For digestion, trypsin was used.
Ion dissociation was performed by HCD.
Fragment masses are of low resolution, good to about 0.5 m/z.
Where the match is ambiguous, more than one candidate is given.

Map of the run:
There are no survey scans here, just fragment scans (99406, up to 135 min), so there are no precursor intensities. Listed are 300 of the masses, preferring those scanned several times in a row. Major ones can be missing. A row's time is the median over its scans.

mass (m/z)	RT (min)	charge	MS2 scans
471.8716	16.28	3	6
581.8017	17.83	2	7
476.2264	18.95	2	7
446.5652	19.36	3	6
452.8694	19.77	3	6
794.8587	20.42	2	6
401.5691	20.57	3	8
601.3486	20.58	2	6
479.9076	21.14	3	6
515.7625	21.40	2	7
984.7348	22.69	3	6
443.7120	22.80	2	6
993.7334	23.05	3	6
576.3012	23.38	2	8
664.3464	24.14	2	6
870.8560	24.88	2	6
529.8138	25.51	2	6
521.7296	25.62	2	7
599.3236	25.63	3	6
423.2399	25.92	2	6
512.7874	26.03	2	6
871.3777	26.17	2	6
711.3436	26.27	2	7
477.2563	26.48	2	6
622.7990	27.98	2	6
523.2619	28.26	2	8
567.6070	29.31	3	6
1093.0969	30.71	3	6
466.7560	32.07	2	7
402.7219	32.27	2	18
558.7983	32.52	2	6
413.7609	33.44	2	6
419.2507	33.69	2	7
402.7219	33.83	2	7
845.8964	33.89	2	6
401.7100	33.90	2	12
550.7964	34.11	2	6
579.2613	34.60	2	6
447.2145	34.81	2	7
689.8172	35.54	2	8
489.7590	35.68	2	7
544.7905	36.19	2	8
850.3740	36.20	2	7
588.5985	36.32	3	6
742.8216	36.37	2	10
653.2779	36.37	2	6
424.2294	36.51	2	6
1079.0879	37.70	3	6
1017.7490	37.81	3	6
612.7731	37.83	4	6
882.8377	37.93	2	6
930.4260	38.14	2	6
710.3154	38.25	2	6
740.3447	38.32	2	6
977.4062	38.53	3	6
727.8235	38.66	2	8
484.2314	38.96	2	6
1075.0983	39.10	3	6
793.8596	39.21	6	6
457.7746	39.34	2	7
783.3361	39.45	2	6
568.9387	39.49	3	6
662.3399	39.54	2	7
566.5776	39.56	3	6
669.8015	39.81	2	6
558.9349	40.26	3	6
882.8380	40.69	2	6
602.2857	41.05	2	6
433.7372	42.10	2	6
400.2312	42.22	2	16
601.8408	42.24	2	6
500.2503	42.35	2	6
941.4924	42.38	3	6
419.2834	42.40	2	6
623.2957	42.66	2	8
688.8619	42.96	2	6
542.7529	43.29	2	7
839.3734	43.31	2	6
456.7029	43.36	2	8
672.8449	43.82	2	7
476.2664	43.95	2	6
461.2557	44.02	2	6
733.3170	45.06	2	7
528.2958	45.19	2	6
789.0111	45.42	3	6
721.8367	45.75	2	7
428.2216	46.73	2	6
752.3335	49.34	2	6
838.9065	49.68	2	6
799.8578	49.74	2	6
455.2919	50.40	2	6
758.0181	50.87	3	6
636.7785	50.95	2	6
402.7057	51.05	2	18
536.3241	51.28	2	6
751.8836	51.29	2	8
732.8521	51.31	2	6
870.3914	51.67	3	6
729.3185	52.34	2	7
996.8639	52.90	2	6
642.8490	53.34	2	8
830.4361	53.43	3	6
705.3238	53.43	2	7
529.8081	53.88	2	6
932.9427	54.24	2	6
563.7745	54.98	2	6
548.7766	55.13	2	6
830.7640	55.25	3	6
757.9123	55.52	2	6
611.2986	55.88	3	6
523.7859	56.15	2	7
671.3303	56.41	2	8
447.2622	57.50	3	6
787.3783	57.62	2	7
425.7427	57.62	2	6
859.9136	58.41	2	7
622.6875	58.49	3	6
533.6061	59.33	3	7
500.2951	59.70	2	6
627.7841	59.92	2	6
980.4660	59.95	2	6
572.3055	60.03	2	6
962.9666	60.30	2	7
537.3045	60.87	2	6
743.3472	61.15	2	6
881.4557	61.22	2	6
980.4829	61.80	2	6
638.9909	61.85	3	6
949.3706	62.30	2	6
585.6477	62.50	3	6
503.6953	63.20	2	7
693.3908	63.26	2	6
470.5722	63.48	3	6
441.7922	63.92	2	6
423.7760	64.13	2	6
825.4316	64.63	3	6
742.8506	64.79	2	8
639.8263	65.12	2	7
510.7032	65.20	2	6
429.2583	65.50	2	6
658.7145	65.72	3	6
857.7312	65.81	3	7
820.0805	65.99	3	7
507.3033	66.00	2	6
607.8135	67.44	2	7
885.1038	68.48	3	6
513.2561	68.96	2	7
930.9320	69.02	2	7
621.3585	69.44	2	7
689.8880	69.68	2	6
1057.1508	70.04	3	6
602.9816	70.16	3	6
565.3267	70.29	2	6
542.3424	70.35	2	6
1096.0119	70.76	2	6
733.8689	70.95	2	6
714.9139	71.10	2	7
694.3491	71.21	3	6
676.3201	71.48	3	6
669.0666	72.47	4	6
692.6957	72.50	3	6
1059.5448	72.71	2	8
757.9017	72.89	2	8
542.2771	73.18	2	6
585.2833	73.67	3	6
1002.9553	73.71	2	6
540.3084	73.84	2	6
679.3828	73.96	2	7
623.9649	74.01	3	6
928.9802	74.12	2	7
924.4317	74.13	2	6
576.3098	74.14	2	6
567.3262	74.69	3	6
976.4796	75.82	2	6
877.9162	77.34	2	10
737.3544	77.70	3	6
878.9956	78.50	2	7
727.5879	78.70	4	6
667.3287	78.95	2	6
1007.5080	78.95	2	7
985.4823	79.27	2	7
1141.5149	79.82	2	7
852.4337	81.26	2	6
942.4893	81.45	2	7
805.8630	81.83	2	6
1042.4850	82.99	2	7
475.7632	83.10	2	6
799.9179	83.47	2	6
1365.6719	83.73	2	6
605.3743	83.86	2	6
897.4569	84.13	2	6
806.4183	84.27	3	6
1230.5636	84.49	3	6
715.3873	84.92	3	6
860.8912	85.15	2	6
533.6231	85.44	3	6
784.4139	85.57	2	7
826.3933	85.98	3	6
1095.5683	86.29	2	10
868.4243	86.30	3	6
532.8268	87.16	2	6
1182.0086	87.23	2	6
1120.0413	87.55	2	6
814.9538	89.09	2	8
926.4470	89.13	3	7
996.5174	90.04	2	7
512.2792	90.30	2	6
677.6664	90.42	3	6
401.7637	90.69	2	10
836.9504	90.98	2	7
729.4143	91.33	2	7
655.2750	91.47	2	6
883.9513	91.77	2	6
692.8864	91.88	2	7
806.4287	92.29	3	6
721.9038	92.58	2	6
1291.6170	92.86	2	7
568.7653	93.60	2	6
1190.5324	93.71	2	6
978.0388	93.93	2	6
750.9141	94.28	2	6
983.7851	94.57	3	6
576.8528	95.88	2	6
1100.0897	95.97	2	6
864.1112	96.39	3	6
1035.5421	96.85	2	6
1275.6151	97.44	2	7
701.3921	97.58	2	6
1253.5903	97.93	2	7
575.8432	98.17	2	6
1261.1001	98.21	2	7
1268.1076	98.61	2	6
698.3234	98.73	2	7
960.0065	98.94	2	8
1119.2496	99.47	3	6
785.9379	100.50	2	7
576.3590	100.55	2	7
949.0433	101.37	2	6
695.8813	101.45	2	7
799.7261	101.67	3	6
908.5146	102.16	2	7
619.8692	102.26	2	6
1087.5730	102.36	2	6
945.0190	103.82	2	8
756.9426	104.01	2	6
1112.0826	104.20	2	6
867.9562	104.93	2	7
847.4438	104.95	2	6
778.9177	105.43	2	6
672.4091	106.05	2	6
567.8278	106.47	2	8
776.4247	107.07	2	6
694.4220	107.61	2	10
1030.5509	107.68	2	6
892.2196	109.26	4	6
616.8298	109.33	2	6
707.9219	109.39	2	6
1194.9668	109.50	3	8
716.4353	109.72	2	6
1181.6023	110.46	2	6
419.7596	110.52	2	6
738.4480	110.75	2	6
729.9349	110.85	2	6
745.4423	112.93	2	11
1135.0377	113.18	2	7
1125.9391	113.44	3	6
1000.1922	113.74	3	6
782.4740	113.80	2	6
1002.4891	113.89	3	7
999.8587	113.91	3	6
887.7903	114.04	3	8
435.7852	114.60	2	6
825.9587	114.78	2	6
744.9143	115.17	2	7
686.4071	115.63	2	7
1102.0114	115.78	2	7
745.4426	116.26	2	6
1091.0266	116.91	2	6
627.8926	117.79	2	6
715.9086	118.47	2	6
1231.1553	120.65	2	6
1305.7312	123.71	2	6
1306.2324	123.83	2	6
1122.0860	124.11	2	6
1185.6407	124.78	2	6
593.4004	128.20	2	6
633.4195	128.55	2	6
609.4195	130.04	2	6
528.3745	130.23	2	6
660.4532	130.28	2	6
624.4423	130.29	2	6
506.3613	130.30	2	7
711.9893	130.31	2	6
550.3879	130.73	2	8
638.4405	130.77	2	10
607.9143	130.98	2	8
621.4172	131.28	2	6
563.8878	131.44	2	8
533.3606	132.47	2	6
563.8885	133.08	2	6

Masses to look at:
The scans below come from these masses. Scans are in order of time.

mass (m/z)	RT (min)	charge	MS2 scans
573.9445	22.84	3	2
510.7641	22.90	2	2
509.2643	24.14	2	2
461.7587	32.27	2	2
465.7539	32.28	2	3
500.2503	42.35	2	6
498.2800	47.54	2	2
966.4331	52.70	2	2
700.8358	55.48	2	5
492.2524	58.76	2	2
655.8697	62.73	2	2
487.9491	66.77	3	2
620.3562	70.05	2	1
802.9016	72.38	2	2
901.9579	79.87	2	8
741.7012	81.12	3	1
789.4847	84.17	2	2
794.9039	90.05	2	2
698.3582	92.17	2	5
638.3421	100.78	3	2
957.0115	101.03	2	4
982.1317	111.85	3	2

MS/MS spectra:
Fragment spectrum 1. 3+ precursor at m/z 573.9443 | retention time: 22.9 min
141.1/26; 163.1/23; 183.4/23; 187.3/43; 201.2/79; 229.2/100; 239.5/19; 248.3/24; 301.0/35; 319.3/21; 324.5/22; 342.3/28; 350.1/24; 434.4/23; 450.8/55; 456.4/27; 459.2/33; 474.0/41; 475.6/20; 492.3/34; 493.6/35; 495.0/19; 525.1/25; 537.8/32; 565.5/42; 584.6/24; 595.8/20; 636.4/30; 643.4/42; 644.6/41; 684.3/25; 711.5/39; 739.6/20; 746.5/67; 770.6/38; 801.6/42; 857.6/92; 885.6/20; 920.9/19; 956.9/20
Peak assignments:
| m/z | ion |
|---|---|
| 248.3 | y2 +TK |
| 319.3 | y3 +A |
| 456.4 | y4 +H |
| 584.6 | y5 +K |
| 770.6 | y7 +AD |
| 857.6 | y8 +S |
| 956.9 | y9 +V |
| 746.5 | y14^2 |
| 229.2 | b2 +VE |
| 475.6 | b9^2 |
| 201.2 | a2 |
Peptide matches:
1) VEEGEGYVSADKHATK (secure)

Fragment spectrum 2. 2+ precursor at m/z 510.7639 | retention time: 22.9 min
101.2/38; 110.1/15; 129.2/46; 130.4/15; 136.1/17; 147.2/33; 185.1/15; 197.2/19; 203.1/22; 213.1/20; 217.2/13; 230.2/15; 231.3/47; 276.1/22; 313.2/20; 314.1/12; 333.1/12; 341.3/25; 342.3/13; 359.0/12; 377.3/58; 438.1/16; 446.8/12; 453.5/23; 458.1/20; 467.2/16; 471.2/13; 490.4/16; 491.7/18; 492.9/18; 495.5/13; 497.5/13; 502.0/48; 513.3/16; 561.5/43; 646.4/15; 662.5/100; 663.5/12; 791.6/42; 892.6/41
Peak assignments:
| m/z | ion |
|---|---|
| 147.2 | y1 +K |
| 377.3 | y3 +TE |
| 490.4 | y4 +I |
| 561.5 | y5 +A |
| 662.5 | y6 +T |
| 791.6 | y7 +E |
| 892.6 | y8 +T |
| 446.8 | y8^2 |
| 129.2 | b2 +GA |
| 230.2 | b3 +T |
| 341.3 | b4-H2O |
| 513.3 | b6-H2O |
| 101.2 | a2 |
| 502.0 | prec-H2O^2 |
| 663.5 | y6 isotope |
Peptide matches:
1) GATETAITEK (secure)

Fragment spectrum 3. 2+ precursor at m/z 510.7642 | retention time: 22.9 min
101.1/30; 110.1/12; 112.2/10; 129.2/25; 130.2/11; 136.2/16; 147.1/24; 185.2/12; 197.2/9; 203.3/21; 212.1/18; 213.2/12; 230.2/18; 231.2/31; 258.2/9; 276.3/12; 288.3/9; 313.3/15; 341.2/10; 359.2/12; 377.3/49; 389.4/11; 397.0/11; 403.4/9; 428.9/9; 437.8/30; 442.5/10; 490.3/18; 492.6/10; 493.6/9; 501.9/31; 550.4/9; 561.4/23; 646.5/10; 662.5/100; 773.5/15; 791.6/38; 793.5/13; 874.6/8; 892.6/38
Same precursor as scan 2 and at about the same time. The peaks in common include scan 2's b3, y1, y3, y4, y5, y6, y7 and y8.
Peak assignments:
| m/z | ion |
|---|---|
| 147.1 | y1 +K |
| 276.3 | y2 +E |
| 377.3 | y3 +T |
| 490.3 | y4 +I |
| 561.4 | y5 +A |
| 662.5 | y6 +T |
| 791.6 | y7 +E |
| 892.6 | y8 +T |
| 129.2 | b2 +GA |
| 230.2 | b3 +T |
| 359.2 | b4 +E |
| 258.2 | y2-H2O |
| 773.5 | y7-H2O |
| 212.1 | b3-H2O |
| 341.2 | b4-H2O |
| 101.1 | a2 |
| 874.6 | b9 or y8-H2O |
| 501.9 | prec-H2O^2 |
Peptide matches:
1) GATETAITEK (secure)

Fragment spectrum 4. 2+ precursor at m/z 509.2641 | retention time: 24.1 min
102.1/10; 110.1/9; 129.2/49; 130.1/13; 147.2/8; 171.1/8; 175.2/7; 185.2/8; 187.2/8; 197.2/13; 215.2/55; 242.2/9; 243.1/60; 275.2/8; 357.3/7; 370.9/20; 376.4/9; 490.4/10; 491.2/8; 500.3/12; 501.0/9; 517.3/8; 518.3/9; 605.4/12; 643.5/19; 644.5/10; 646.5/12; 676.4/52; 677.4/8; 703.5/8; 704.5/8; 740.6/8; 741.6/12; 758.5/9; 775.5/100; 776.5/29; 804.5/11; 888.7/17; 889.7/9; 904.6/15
Peak assignments:
| m/z | ion |
|---|---|
| 175.2 | y1 +R |
| 517.3 | y4 +LTQ |
| 646.5 | y5 +E |
| 775.5 | y6 +E |
| 888.7 | y7 +I |
| 243.1 | b2 +EI |
| 758.5 | y6-NH3 |
| 102.1 | a1 |
| 215.2 | a2 |
| 500.3 | prec-H2O^2 |
| 776.5 | y6 isotope |
| 889.7 | y7 isotope |
Peptide matches:
1) EIEELTQR (secure)

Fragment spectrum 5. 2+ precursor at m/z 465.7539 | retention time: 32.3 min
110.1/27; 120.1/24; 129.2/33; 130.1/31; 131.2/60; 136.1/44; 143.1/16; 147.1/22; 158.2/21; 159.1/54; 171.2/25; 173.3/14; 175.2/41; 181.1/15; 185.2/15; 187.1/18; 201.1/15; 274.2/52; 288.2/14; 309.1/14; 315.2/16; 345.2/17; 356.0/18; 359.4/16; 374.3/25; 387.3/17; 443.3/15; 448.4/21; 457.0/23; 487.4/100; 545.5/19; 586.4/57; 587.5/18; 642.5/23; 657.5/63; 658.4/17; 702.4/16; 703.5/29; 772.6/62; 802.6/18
Peak assignments:
| m/z | ion |
|---|---|
| 175.2 | y1 +R |
| 374.3 | y3 +QA |
| 487.4 | y4 +L |
| 586.4 | y5 +V |
| 657.5 | y6 +A |
| 772.6 | y7 +D |
| 159.1 | b2 +SA |
| 274.2 | b3 +D |
| 345.2 | b4 +A |
| 158.2 | y1-NH3 |
| 131.2 | a2 |
| 457.0 | prec-H2O^2 |
| 587.5 | y5 isotope |
| 658.4 | y6 isotope |
Peptide matches:
1) SADAVLQAR (secure)

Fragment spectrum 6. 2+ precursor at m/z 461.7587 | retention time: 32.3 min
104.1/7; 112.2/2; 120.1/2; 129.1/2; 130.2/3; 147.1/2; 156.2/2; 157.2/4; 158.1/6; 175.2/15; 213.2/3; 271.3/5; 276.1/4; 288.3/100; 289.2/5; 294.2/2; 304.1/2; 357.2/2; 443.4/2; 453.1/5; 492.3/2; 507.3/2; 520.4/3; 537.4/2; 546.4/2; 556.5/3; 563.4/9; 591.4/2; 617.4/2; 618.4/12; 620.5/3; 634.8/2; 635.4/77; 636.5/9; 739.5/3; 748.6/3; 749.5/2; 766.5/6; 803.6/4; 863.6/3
Peak assignments:
| m/z | ion |
|---|---|
| 175.2 | y1 +R |
| 288.3 | y2 +L |
| 766.5 | y6 |
| 357.2 | b3 +RTV |
| 520.4 | b4 +Y |
| 635.4 | b5 +D |
| 157.2 | y1-H2O |
| 158.1 | y1-NH3 |
| 271.3 | y2-NH3 |
| 617.4 | b5-H2O |
| 618.4 | b5-NH3 |
| 492.3 | a4 |
| 636.5 | b5 isotope |
Peptide matches:
1) RTVYDLR (secure)

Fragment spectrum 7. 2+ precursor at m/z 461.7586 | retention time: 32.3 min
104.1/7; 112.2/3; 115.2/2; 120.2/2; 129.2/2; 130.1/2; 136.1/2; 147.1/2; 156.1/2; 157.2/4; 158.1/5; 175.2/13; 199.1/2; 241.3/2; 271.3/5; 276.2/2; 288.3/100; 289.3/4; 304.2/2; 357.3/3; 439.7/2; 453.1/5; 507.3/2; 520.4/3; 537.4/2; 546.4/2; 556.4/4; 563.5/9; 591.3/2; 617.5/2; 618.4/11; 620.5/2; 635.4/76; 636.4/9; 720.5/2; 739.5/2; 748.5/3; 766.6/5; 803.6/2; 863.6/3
Same precursor as scan 6 and at about the same time. Shared peaks include that scan's b3, b4, b5, y1, y2 and y6.
Peak assignments:
| m/z | ion |
|---|---|
| 175.2 | y1 +R |
| 288.3 | y2 +L |
| 766.6 | y6 |
| 357.3 | b3 +RTV |
| 520.4 | b4 +Y |
| 635.4 | b5 +D |
| 157.2 | y1-H2O |
| 158.1 | y1-NH3 |
| 271.3 | y2-NH3 |
| 241.3 | b2-NH3 |
| 618.4 | b5-NH3 |
| 129.2 | a1 |
| 720.5 | a6 |
| 136.1 | imm. Y |
| 636.4 | b5 isotope |
Peptide matches:
1) RTVYDLR (secure)

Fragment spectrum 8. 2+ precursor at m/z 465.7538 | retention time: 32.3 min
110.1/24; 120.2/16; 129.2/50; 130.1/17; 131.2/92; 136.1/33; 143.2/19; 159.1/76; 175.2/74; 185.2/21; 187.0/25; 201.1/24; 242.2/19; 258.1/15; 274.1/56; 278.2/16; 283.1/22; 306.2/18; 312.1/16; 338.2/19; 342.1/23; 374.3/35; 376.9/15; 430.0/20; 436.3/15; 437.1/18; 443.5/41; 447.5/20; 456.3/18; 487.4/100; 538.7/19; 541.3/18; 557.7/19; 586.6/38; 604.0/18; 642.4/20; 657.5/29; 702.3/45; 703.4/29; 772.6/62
Same precursor as scan 5 and at about the same time. The peaks in common include that scan's b2, b3, y1, y3, y4, y5, y6 and y7.
Peak assignments:
| m/z | ion |
|---|---|
| 175.2 | y1 +R |
| 374.3 | y3 +QA |
| 487.4 | y4 +L |
| 586.6 | y5 +V |
| 657.5 | y6 +A |
| 772.6 | y7 +D |
| 159.1 | b2 +SA |
| 274.1 | b3 +D |
| 131.2 | a2 |
Peptide matches:
1) SADAVLQAR (secure)

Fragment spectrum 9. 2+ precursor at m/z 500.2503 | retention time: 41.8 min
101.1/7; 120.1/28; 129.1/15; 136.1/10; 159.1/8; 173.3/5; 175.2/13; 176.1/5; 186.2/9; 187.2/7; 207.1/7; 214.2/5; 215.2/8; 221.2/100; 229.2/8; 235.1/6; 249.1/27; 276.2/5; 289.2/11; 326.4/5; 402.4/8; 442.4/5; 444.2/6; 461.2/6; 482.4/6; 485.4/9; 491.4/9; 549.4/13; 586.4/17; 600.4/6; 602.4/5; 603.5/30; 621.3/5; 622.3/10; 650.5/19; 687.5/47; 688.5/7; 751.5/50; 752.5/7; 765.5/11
Peak assignments:
| m/z | ion |
|---|---|
| 175.2 | y1 +R |
| 289.2 | y3 +GG |
| 402.4 | y4 +L |
| 549.4 | y5 +M(+15.99) |
| 650.5 | y6 +T |
| 751.5 | y7 +T |
| 249.1 | b2 +TF |
| 214.2 | y2-H2O |
| 215.2 | y2-NH3 |
| 221.2 | a2 |
| 491.4 | prec-H2O^2 |
| 120.1 | imm. F |
| 752.5 | y7 isotope |
Peptide matches:
1) TFTTM(+15.99)LGGR (secure)

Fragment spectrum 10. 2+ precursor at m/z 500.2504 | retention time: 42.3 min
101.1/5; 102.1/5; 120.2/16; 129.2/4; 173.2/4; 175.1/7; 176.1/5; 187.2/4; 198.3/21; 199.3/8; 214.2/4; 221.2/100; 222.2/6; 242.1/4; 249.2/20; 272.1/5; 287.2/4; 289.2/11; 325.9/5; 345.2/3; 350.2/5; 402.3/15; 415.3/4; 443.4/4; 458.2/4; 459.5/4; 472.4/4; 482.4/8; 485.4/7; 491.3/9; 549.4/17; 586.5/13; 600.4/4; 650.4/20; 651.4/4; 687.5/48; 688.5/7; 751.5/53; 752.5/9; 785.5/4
The same precursor as scan 9. Recurring here: that scan's b2, y1, y3, y4, y5, y6 and y7.
Peak assignments:
| m/z | ion |
|---|---|
| 175.1 | y1 +R |
| 289.2 | y3 +GG |
| 402.3 | y4 +L |
| 549.4 | y5 +M(+15.99) |
| 650.4 | y6 +T |
| 751.5 | y7 +T |
| 249.2 | b2 +TF |
| 350.2 | b3 +T |
| 214.2 | y2-H2O |
| 272.1 | y3-NH3 |
| 221.2 | a2 |
| 491.3 | prec-H2O^2 |
| 120.2 | imm. F |
| 651.4 | y6 isotope |
| 752.5 | y7 isotope |
Peptide matches:
1) TFTTM(+15.99)LGGR (secure)

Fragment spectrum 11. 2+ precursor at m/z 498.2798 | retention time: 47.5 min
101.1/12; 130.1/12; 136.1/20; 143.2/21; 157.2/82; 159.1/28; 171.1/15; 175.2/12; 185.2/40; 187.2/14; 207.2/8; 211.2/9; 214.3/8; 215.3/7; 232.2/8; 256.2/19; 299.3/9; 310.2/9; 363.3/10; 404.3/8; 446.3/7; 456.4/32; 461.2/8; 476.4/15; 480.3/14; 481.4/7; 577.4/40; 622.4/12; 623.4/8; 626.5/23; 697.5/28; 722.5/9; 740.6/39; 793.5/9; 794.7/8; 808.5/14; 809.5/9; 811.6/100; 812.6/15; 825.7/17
Peak assignments:
| m/z | ion |
|---|---|
| 175.2 | y1 +R |
| 363.3 | y3 +ST |
| 476.4 | y4 +L |
| 577.4 | y5 +T |
| 740.6 | y6 +Y |
| 811.6 | y7 +A |
| 185.2 | b2 +AI |
| 256.2 | b3 +A |
| 722.5 | y6-H2O |
| 793.5 | y7-H2O |
| 157.2 | a2 or y1-H2O |
| 136.1 | imm. Y |
| 812.6 | y7 isotope |
Peptide matches:
1) AIAYTLSTR (secure)

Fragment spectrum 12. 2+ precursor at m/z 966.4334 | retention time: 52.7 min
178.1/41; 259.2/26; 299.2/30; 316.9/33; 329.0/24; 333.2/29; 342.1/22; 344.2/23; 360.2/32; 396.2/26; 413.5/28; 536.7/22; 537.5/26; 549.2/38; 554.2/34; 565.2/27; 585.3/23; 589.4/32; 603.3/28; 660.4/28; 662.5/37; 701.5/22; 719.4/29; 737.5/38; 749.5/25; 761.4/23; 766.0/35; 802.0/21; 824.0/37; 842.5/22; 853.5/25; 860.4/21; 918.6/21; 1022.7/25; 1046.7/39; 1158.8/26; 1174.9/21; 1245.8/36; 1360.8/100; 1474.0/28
Peak assignments:
| m/z | ion |
|---|---|
| 333.2 | y3 +SAR |
| 589.4 | y6 +AGQ |
| 660.4 | y7 +A |
| 1046.7 | y10 +EEQ |
| 1174.9 | y11 +Q |
| 1245.8 | y12 +A |
| 1360.8 | y13 +D |
| 1474.0 | y14 +L |
| 737.5 | y14^2 |
| 360.2 | b3 +EDD |
| 342.1 | b3-H2O |
| 554.2 | b5-H2O |
Peptide matches:
1) EDDVLDAQEEQAAGQSAR (secure)

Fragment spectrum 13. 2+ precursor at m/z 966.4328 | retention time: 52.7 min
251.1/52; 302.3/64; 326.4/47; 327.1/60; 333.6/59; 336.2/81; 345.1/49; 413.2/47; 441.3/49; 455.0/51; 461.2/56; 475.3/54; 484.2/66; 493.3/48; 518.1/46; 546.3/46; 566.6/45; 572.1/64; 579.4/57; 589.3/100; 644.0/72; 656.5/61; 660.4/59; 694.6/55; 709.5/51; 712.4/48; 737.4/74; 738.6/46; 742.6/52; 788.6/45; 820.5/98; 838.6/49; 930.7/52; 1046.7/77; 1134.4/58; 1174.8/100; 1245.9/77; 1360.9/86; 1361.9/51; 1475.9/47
The same precursor as scan 12 and at about the same time. The peaks in common include that scan's y3, y6, y7, y10, y11, y12 and y13.
Peak assignments:
| m/z | ion |
|---|---|
| 333.6 | y3 +SAR |
| 461.2 | y4 +Q |
| 589.3 | y6 +AG |
| 660.4 | y7 +A |
| 788.6 | y8 +Q |
| 1046.7 | y10 +EE |
| 1174.8 | y11 +Q |
| 1245.9 | y12 +A |
| 1360.9 | y13 +D |
| 441.3 | b4-H2O |
| 1361.9 | y13 isotope |
Peptide matches:
1) EDDVLDAQEEQAAGQSAR (secure)

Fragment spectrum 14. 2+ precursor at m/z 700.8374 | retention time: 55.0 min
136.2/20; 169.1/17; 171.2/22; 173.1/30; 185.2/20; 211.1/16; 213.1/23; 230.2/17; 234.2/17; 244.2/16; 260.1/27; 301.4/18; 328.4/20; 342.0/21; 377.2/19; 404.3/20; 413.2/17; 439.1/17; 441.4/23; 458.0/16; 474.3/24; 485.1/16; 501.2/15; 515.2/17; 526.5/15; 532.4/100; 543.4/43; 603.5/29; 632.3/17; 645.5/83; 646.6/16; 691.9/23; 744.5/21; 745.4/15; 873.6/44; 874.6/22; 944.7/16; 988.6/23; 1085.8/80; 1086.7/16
Peak assignments:
| m/z | ion |
|---|---|
| 404.3 | y3 +NDR |
| 532.4 | y5 +GA |
| 645.5 | y6 +L |
| 744.5 | y7 +V |
| 873.6 | y8 +E |
| 988.6 | y9 +D |
| 1085.8 | y10 +P |
| 543.4 | y10^2 |
| 413.2 | b4 |
| 173.1 | a2 |
| 691.9 | prec-H2O^2 |
| 646.6 | y6 isotope |
| 874.6 | y8 isotope |
| 1086.7 | y10 isotope |
Peptide matches:
1) LSDPDEVLGANDR (secure)

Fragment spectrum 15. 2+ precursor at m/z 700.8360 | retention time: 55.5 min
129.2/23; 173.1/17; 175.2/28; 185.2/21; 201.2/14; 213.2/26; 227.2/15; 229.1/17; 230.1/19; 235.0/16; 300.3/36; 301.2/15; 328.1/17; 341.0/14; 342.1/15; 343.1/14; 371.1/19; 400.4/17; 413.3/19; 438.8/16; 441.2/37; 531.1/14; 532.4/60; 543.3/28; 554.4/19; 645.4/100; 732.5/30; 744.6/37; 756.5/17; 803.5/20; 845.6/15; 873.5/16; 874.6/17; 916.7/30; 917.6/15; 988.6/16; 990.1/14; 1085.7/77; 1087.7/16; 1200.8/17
The same precursor as scan 14. Recurring here: scan 14's b4, y5, y6, y7, y8, y9 and y10.
Peak assignments:
| m/z | ion |
|---|---|
| 175.2 | y1 +R |
| 532.4 | y5 |
| 645.4 | y6 +L |
| 744.6 | y7 +V |
| 873.5 | y8 +E |
| 988.6 | y9 +D |
| 1085.7 | y10 +P |
| 1200.8 | y11 +D |
| 201.2 | b2 +LS |
| 413.3 | b4 +DP |
| 756.5 | b7 +DEV |
| 173.1 | a2 |
Peptide matches:
1) LSDPDEVLGANDR (secure)

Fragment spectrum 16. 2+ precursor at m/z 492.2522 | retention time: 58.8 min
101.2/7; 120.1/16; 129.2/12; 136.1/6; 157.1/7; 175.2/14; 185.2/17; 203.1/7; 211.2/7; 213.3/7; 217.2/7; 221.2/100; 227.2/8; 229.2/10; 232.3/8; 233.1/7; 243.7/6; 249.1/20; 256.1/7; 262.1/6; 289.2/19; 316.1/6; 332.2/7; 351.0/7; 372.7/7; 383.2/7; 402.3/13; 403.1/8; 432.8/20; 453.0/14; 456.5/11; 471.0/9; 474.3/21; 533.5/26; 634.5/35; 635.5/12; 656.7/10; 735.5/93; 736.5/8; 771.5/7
Against scan 9, the neutral mass is about 16.00 Da lighter. Shared peaks include that scan's b2, y1, y3 and y4. Moved by the same mass: scan 9's y5 to 533.5, y6 to 634.5, y7 to 735.5.
Peak assignments:
| m/z | ion |
|---|---|
| 175.2 | y1 +R |
| 232.3 | y2 +G |
| 289.2 | y3 +G |
| 402.3 | y4 +L |
| 533.5 | y5 +M |
| 634.5 | y6 +T |
| 735.5 | y7 +T |
| 249.1 | b2 +TF |
| 157.1 | y1-H2O |
| 332.2 | b3-H2O |
| 221.2 | a2 |
| 120.1 | imm. F |
| 635.5 | y6 isotope |
| 736.5 | y7 isotope |
Peptide matches:
1) TFTTMLGGR (secure)

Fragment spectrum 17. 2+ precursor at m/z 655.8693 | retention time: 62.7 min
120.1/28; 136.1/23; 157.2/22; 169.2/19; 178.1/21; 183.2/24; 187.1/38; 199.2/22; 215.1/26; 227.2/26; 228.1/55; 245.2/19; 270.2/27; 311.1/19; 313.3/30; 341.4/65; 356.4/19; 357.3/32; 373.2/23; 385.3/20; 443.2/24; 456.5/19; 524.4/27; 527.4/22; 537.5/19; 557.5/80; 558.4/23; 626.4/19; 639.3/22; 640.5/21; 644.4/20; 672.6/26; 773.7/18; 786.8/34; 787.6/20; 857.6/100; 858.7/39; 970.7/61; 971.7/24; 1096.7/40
Peak assignments:
| m/z | ion |
|---|---|
| 557.5 | y5 |
| 672.6 | y6 +D |
| 786.8 | y7 +N |
| 857.6 | y8 +A |
| 970.7 | y9 +L |
| 228.1 | b3 +GGI |
| 341.4 | b4 +I |
| 313.3 | y3-H2O or a4 |
| 558.4 | y5 isotope |
| 787.6 | y7 isotope |
| 858.7 | y8 isotope |
| 971.7 | y9 isotope |
Peptide matches:
1) GGIILANDPEIAK (secure)

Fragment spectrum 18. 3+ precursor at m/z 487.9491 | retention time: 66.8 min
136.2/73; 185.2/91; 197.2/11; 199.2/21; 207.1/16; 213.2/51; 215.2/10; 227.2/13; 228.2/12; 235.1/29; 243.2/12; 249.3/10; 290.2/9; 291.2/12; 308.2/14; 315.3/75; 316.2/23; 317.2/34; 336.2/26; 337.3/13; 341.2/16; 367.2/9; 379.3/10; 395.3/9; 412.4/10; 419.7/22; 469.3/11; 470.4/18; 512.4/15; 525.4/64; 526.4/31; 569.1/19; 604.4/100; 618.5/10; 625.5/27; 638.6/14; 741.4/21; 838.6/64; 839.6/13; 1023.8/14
Peak assignments:
| m/z | ion |
|---|---|
| 379.3 | y3 +FGR |
| 604.4 | y6 +PGA |
| 741.4 | y7 +H |
| 838.6 | y8 +P |
| 419.7 | y8^2 |
| 1023.8 | y10 +NA |
| 512.4 | y10^2 |
| 569.1 | y11^2 +L |
| 625.5 | y12^2 +I |
| 213.2 | b2 +LV |
| 215.2 | y2-NH3 |
| 185.2 | a2 |
| 839.6 | y8 isotope |
Peptide matches:
1) LVILNAPHPGAFGR (secure)

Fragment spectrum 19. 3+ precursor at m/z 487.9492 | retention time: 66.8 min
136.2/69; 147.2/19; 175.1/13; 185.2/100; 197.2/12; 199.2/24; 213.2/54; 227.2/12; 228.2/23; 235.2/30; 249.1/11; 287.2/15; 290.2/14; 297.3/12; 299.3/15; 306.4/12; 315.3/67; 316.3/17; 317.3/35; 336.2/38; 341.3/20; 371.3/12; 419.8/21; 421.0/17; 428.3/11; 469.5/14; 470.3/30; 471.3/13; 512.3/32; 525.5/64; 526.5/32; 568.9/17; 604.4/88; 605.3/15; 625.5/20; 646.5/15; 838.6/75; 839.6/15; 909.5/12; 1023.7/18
Same precursor as scan 18 and at about the same time. The peaks in common include scan 18's b2, y6, y8, y8^2, y10, y10^2, y11^2 and y12^2.
Peak assignments:
| m/z | ion |
|---|---|
| 175.1 | y1 +R |
| 604.4 | y6 |
| 371.3 | y7^2 +H |
| 838.6 | y8 +P |
| 419.8 | y8^2 |
| 909.5 | y9 +A |
| 1023.7 | y10 +N |
| 512.3 | y10^2 |
| 568.9 | y11^2 +L |
| 625.5 | y12^2 +I |
| 213.2 | b2 +LV |
| 469.5 | b9-H2O^2 |
| 185.2 | a2 |
| 605.3 | y6 isotope |
| 839.6 | y8 isotope |
Peptide matches:
1) LVILNAPHPGAFGR (secure)

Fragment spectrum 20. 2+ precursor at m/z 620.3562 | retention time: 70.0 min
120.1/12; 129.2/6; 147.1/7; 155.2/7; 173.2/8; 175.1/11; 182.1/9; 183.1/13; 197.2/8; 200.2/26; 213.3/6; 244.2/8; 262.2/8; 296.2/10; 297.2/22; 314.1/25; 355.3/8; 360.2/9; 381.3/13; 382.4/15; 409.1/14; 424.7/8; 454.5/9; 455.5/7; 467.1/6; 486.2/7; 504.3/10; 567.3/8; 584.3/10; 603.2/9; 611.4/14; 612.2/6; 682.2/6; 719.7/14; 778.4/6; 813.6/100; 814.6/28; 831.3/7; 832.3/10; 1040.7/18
Peak assignments:
| m/z | ion |
|---|---|
| 175.1 | y1 +R |
| 1040.7 | y9 |
| 200.2 | b2 +AK |
| 314.1 | b3 +N |
| 584.3 | y5-NH3 |
| 182.1 | b2-H2O |
| 183.1 | b2-NH3 |
| 296.2 | b3-H2O |
| 297.2 | b3-NH3 |
| 611.4 | prec-H2O^2 |
Peptide matches:
1) AKNPDIEIIAR (favoured)

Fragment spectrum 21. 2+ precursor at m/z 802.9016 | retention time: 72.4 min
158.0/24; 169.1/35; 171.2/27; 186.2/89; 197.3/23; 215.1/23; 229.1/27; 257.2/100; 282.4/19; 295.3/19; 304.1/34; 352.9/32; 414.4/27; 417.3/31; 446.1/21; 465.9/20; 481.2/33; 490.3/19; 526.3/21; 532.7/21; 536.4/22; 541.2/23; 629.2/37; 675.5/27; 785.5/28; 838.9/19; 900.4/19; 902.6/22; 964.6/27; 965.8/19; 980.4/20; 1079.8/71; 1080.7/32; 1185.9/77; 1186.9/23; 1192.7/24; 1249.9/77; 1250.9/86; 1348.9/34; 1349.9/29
Peak assignments:
| m/z | ion |
|---|---|
| 304.1 | y2 +ER |
| 417.3 | y3 +L |
| 964.6 | y8 |
| 1079.8 | y9 +D |
| 1192.7 | y10 +L |
| 1249.9 | y11 +G |
| 1348.9 | y12 +V |
| 186.2 | b2 +NA |
| 257.2 | b3 +A |
| 526.3 | b6 +VGL |
| 169.1 | b2-NH3 |
| 229.1 | a3 |
| 158.0 | a2 or y1-NH3 |
| 965.8 | y8 isotope |
| 1080.7 | y9 isotope |
| 1349.9 | y12 isotope |
Peptide matches:
1) NAAVGLDSEM(+15.99)ALLER (secure)

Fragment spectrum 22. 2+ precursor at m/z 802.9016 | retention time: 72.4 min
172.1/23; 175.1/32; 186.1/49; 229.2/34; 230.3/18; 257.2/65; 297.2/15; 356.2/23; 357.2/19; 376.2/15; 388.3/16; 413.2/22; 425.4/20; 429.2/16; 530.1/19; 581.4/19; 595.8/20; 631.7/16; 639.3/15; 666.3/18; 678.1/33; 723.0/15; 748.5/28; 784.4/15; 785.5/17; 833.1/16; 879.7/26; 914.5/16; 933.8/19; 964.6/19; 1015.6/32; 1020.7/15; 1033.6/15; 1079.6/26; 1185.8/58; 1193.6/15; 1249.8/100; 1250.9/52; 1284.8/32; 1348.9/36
Same precursor as scan 21 and at about the same time. The peaks in common include that scan's b2, b3, y8, y9, y11 and y12.
Peak assignments:
| m/z | ion |
|---|---|
| 175.1 | y1 +R |
| 748.5 | y6 |
| 964.6 | y8 +SE |
| 1079.6 | y9 +D |
| 1249.8 | y11 +GL |
| 1348.9 | y12 +V |
| 186.1 | b2 +NA |
| 257.2 | b3 +A |
| 356.2 | b4 +V |
| 413.2 | b5 +G |
| 229.2 | a3 |
| 1250.9 | y11 isotope |
Peptide matches:
1) NAAVGLDSEM(+15.99)ALLER (secure)

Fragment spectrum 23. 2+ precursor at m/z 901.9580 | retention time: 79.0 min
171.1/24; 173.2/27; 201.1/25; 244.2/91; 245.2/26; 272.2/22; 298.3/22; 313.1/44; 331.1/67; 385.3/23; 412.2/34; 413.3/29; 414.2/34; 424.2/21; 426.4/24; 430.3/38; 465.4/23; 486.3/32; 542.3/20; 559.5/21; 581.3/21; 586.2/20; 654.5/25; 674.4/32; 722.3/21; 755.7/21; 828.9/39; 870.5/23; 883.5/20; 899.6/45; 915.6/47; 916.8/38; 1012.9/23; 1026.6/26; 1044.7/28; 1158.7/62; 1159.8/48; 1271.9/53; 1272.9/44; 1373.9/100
Peak assignments:
| m/z | ion |
|---|---|
| 244.2 | y2 +PK |
| 586.2 | y5 +TQI |
| 915.6 | y8 +TDL |
| 1044.7 | y9 +E |
| 1373.9 | y12 +TLN(+0.98) |
| 331.1 | b4 |
| 430.3 | b5 +V |
| 1026.6 | y9-H2O |
| 313.1 | b4-H2O |
| 870.5 | b9-H2O |
Peptide matches:
1) GGDTVTLN(+0.98)ETDLTQIPK (probable)

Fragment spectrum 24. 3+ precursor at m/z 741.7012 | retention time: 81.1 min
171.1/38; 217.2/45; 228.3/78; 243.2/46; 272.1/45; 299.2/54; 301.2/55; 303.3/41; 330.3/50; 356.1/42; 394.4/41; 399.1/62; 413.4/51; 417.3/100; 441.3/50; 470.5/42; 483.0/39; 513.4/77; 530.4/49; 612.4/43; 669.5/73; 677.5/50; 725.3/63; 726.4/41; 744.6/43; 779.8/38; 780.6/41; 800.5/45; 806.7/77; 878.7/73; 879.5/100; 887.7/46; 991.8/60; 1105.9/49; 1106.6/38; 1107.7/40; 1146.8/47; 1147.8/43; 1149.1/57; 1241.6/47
Peak assignments: no assignments
Peptide matches: unidentified

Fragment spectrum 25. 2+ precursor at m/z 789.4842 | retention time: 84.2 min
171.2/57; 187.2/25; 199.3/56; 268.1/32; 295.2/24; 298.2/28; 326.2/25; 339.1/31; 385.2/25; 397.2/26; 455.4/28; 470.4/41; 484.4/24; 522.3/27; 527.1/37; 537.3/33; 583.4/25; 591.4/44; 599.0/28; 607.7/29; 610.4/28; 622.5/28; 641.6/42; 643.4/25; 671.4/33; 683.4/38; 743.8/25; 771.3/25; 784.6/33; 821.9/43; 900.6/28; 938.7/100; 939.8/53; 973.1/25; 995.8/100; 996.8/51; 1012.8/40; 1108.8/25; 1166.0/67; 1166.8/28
Peak assignments:
| m/z | ion |
|---|---|
| 641.6 | y7 |
| 938.7 | y10 +PVT |
| 995.8 | y11 +G |
| 1108.8 | y12 +L |
| 1166.0 | y13 +G |
| 199.3 | b2 +VV |
| 470.4 | b5 +ITG |
| 583.4 | b6 +L |
| 622.5 | b7-H2O |
| 171.2 | a2 |
| 939.8 | y10 isotope |
| 996.8 | y11 isotope |
| 1166.8 | y13 isotope |
Peptide matches:
1) VVITGLGPVTPIGVGAK (probable)

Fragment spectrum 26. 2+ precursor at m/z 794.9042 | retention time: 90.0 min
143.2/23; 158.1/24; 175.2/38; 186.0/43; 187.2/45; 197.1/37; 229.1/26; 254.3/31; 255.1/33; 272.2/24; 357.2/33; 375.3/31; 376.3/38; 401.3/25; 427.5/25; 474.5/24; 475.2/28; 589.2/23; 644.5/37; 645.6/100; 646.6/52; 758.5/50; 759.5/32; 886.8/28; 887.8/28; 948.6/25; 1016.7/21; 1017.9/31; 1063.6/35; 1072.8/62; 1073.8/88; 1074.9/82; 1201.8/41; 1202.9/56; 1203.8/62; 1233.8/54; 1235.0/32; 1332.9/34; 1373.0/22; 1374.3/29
Against scan 21, the neutral mass is about 15.99 Da lighter. Shared peaks include that scan's b2. Moved by the same mass: scan 21's y8 to 948.6, y9 to 1063.6, y11 to 1233.8, y12 to 1332.9.
Peak assignments:
| m/z | ion |
|---|---|
| 175.2 | y1 +R |
| 948.6 | y8 |
| 1063.6 | y9 +D |
| 589.2 | y10^2 +L |
| 1233.8 | y11 +G |
| 1332.9 | y12 +V |
| 186.0 | b2 +NA |
| 229.1 | a3 |
| 158.1 | a2 or y1-NH3 |
| 1235.0 | y11 isotope |
Peptide matches:
1) NAAVGLDSEMALLER (secure)

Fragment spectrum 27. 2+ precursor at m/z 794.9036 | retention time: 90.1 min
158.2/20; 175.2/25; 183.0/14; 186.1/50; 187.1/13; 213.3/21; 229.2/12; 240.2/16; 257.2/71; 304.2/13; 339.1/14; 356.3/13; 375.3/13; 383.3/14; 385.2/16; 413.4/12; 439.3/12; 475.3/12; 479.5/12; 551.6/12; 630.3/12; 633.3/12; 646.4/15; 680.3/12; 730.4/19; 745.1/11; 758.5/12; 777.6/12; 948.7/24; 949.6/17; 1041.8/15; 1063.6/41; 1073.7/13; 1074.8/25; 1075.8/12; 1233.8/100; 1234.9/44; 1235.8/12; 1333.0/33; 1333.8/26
The same precursor as scan 26 and at about the same time. Recurring here: that scan's b2, y1, y8, y9, y11 and y12.
Peak assignments:
| m/z | ion |
|---|---|
| 175.2 | y1 +R |
| 304.2 | y2 +E |
| 948.7 | y8 |
| 1063.6 | y9 +D |
| 1233.8 | y11 +GL |
| 1333.0 | y12 +V |
| 186.1 | b2 +NA |
| 257.2 | b3 +A |
| 356.3 | b4 +V |
| 413.4 | b5 +G |
| 240.2 | b3-NH3 |
| 339.1 | b4-NH3 |
| 229.2 | a3 |
| 385.2 | a5 |
| 158.2 | a2 or y1-NH3 |
| 949.6 | y8 isotope |
| 1234.9 | y11 isotope |
| 1333.8 | y12 isotope |
Peptide matches:
1) NAAVGLDSEMALLER (secure)

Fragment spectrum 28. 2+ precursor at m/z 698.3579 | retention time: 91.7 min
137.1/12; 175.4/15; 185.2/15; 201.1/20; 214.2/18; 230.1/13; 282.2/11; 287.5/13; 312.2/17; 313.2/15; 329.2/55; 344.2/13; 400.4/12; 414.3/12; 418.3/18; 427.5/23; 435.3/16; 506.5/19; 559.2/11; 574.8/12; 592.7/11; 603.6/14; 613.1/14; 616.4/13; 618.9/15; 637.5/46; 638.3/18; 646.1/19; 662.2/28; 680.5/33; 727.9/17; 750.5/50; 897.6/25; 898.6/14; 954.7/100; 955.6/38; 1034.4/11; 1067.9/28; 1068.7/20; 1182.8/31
Peak assignments:
| m/z | ion |
|---|---|
| 175.4 | y1 +R |
| 435.3 | y3 +PY |
| 506.5 | y4 +A |
| 637.5 | y5 +M |
| 750.5 | y6 +I |
| 897.6 | y7 +F |
| 954.7 | y8 +G |
| 1067.9 | y9 +L |
| 1182.8 | y10 +D |
| 214.2 | b2 +VN |
| 329.2 | b3 +D |
| 418.3 | y3-NH3 |
| 312.2 | b3-NH3 |
| 414.3 | a4 |
| 638.3 | y5 isotope |
| 898.6 | y7 isotope |
| 955.6 | y8 isotope |
| 1068.7 | y9 isotope |
Peptide matches:
1) VNDLGFIMAPYR (secure)

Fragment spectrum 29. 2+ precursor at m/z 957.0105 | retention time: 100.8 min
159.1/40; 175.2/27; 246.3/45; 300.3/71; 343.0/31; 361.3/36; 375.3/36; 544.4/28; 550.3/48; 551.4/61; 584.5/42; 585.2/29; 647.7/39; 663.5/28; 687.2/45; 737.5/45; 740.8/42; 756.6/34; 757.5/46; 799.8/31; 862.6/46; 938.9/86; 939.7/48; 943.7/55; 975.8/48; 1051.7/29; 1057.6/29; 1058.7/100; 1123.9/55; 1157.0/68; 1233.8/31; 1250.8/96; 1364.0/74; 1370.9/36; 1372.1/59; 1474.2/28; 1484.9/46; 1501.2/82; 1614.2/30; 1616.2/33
Peak assignments:
| m/z | ion |
|---|---|
| 175.2 | y1 +R |
| 246.3 | y2 +A |
| 375.3 | y3 +E |
| 938.9 | y8 |
| 1051.7 | y9 +L |
| 1250.8 | y11 +QA |
| 1364.0 | y12 +L |
| 1501.2 | y13 +H |
| 1614.2 | y14 +I |
| 300.3 | b3 +(+42.01)-SAV |
| 550.3 | b5 +IH |
| 663.5 | b6 +L |
| 862.6 | b8 +QA |
| 975.8 | b9 +L |
Peptide matches:
1) (+42.01)-SAVIHLQALGLTEYEAR (secure)

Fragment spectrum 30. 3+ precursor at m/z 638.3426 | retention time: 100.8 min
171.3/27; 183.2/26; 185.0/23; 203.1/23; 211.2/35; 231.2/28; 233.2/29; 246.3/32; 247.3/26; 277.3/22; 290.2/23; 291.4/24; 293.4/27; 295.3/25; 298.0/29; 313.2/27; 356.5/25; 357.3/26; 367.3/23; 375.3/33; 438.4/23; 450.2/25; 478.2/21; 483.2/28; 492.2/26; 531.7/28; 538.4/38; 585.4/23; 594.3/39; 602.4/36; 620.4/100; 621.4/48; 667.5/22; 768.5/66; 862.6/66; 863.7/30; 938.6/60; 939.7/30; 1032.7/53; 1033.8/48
Same neutral mass as scan 29, in a different charge state and at about the same time. The peaks in common include scan 29's b8, y2, y3 and y8.
Peak assignments:
| m/z | ion |
|---|---|
| 246.3 | y2 +AR |
| 375.3 | y3 +E |
| 538.4 | y4 +Y |
| 667.5 | y5 +E |
| 768.5 | y6 +T |
| 938.6 | y8 +GL |
| 862.6 | b8 |
| 1032.7 | b10 +LG |
| 357.3 | y3-H2O |
| 183.2 | b2-H2O |
| 863.7 | b8 isotope |
| 939.7 | y8 isotope |
Peptide matches:
1) (+42.01)-SAVIHLQALGLTEYEAR (secure)

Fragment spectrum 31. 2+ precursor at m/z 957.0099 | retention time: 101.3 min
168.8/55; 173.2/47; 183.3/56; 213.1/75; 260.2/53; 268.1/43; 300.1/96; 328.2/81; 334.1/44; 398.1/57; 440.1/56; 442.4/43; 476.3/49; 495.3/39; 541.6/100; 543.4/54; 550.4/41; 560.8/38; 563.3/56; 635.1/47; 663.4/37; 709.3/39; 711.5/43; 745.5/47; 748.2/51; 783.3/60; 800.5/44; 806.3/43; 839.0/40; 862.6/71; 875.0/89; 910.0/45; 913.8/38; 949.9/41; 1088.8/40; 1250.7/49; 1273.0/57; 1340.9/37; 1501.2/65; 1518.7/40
Same precursor as scan 29. Shared peaks include scan 29's b3, b5, b6, b8 and y11.
Peak assignments:
| m/z | ion |
|---|---|
| 1250.7 | y11 |
| 300.1 | b3 +(+42.01)-SAV |
| 550.4 | b5 +IH |
| 663.4 | b6 +L |
| 862.6 | b8 +QA |
| 183.3 | b2-H2O |
| 173.2 | a2 |
Peptide matches:
1) (+42.01)-SAVIHLQALGLTEYEAR (probable)

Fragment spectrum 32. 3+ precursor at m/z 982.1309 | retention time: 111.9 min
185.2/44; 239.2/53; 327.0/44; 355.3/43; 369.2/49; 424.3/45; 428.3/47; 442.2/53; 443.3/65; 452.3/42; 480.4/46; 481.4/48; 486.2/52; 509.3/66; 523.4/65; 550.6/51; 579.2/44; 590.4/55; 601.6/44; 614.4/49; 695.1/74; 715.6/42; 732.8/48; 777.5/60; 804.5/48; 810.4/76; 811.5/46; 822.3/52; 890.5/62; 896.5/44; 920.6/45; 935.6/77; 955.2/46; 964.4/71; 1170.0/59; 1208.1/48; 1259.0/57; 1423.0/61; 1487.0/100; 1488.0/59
Peak assignments: no assignments
Peptide matches: not identified

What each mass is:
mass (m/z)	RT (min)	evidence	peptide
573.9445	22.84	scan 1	VEEGEGYVSADKHATK
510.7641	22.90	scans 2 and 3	GATETAITEK
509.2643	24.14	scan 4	EIEELTQR
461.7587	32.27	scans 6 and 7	RTVYDLR
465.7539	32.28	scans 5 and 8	SADAVLQAR
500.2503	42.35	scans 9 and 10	TFTTM(+15.99)LGGR
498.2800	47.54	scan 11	AIAYTLSTR
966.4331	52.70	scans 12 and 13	EDDVLDAQEEQAAGQSAR
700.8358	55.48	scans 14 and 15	LSDPDEVLGANDR
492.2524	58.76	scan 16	TFTTMLGGR
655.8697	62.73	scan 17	GGIILANDPEIAK
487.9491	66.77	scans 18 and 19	LVILNAPHPGAFGR
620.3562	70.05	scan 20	AKNPDIEIIAR (uncertain)
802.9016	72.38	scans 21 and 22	NAAVGLDSEM(+15.99)ALLER
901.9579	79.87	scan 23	GGDTVTLN(+0.98)ETDLTQIPK
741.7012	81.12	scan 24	unassigned
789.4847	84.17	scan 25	VVITGLGPVTPIGVGAK
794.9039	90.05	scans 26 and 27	NAAVGLDSEMALLER
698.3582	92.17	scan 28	VNDLGFIMAPYR
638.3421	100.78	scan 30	(+42.01)-SAVIHLQALGLTEYEAR
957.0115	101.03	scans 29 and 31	(+42.01)-SAVIHLQALGLTEYEAR
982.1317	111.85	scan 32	unassigned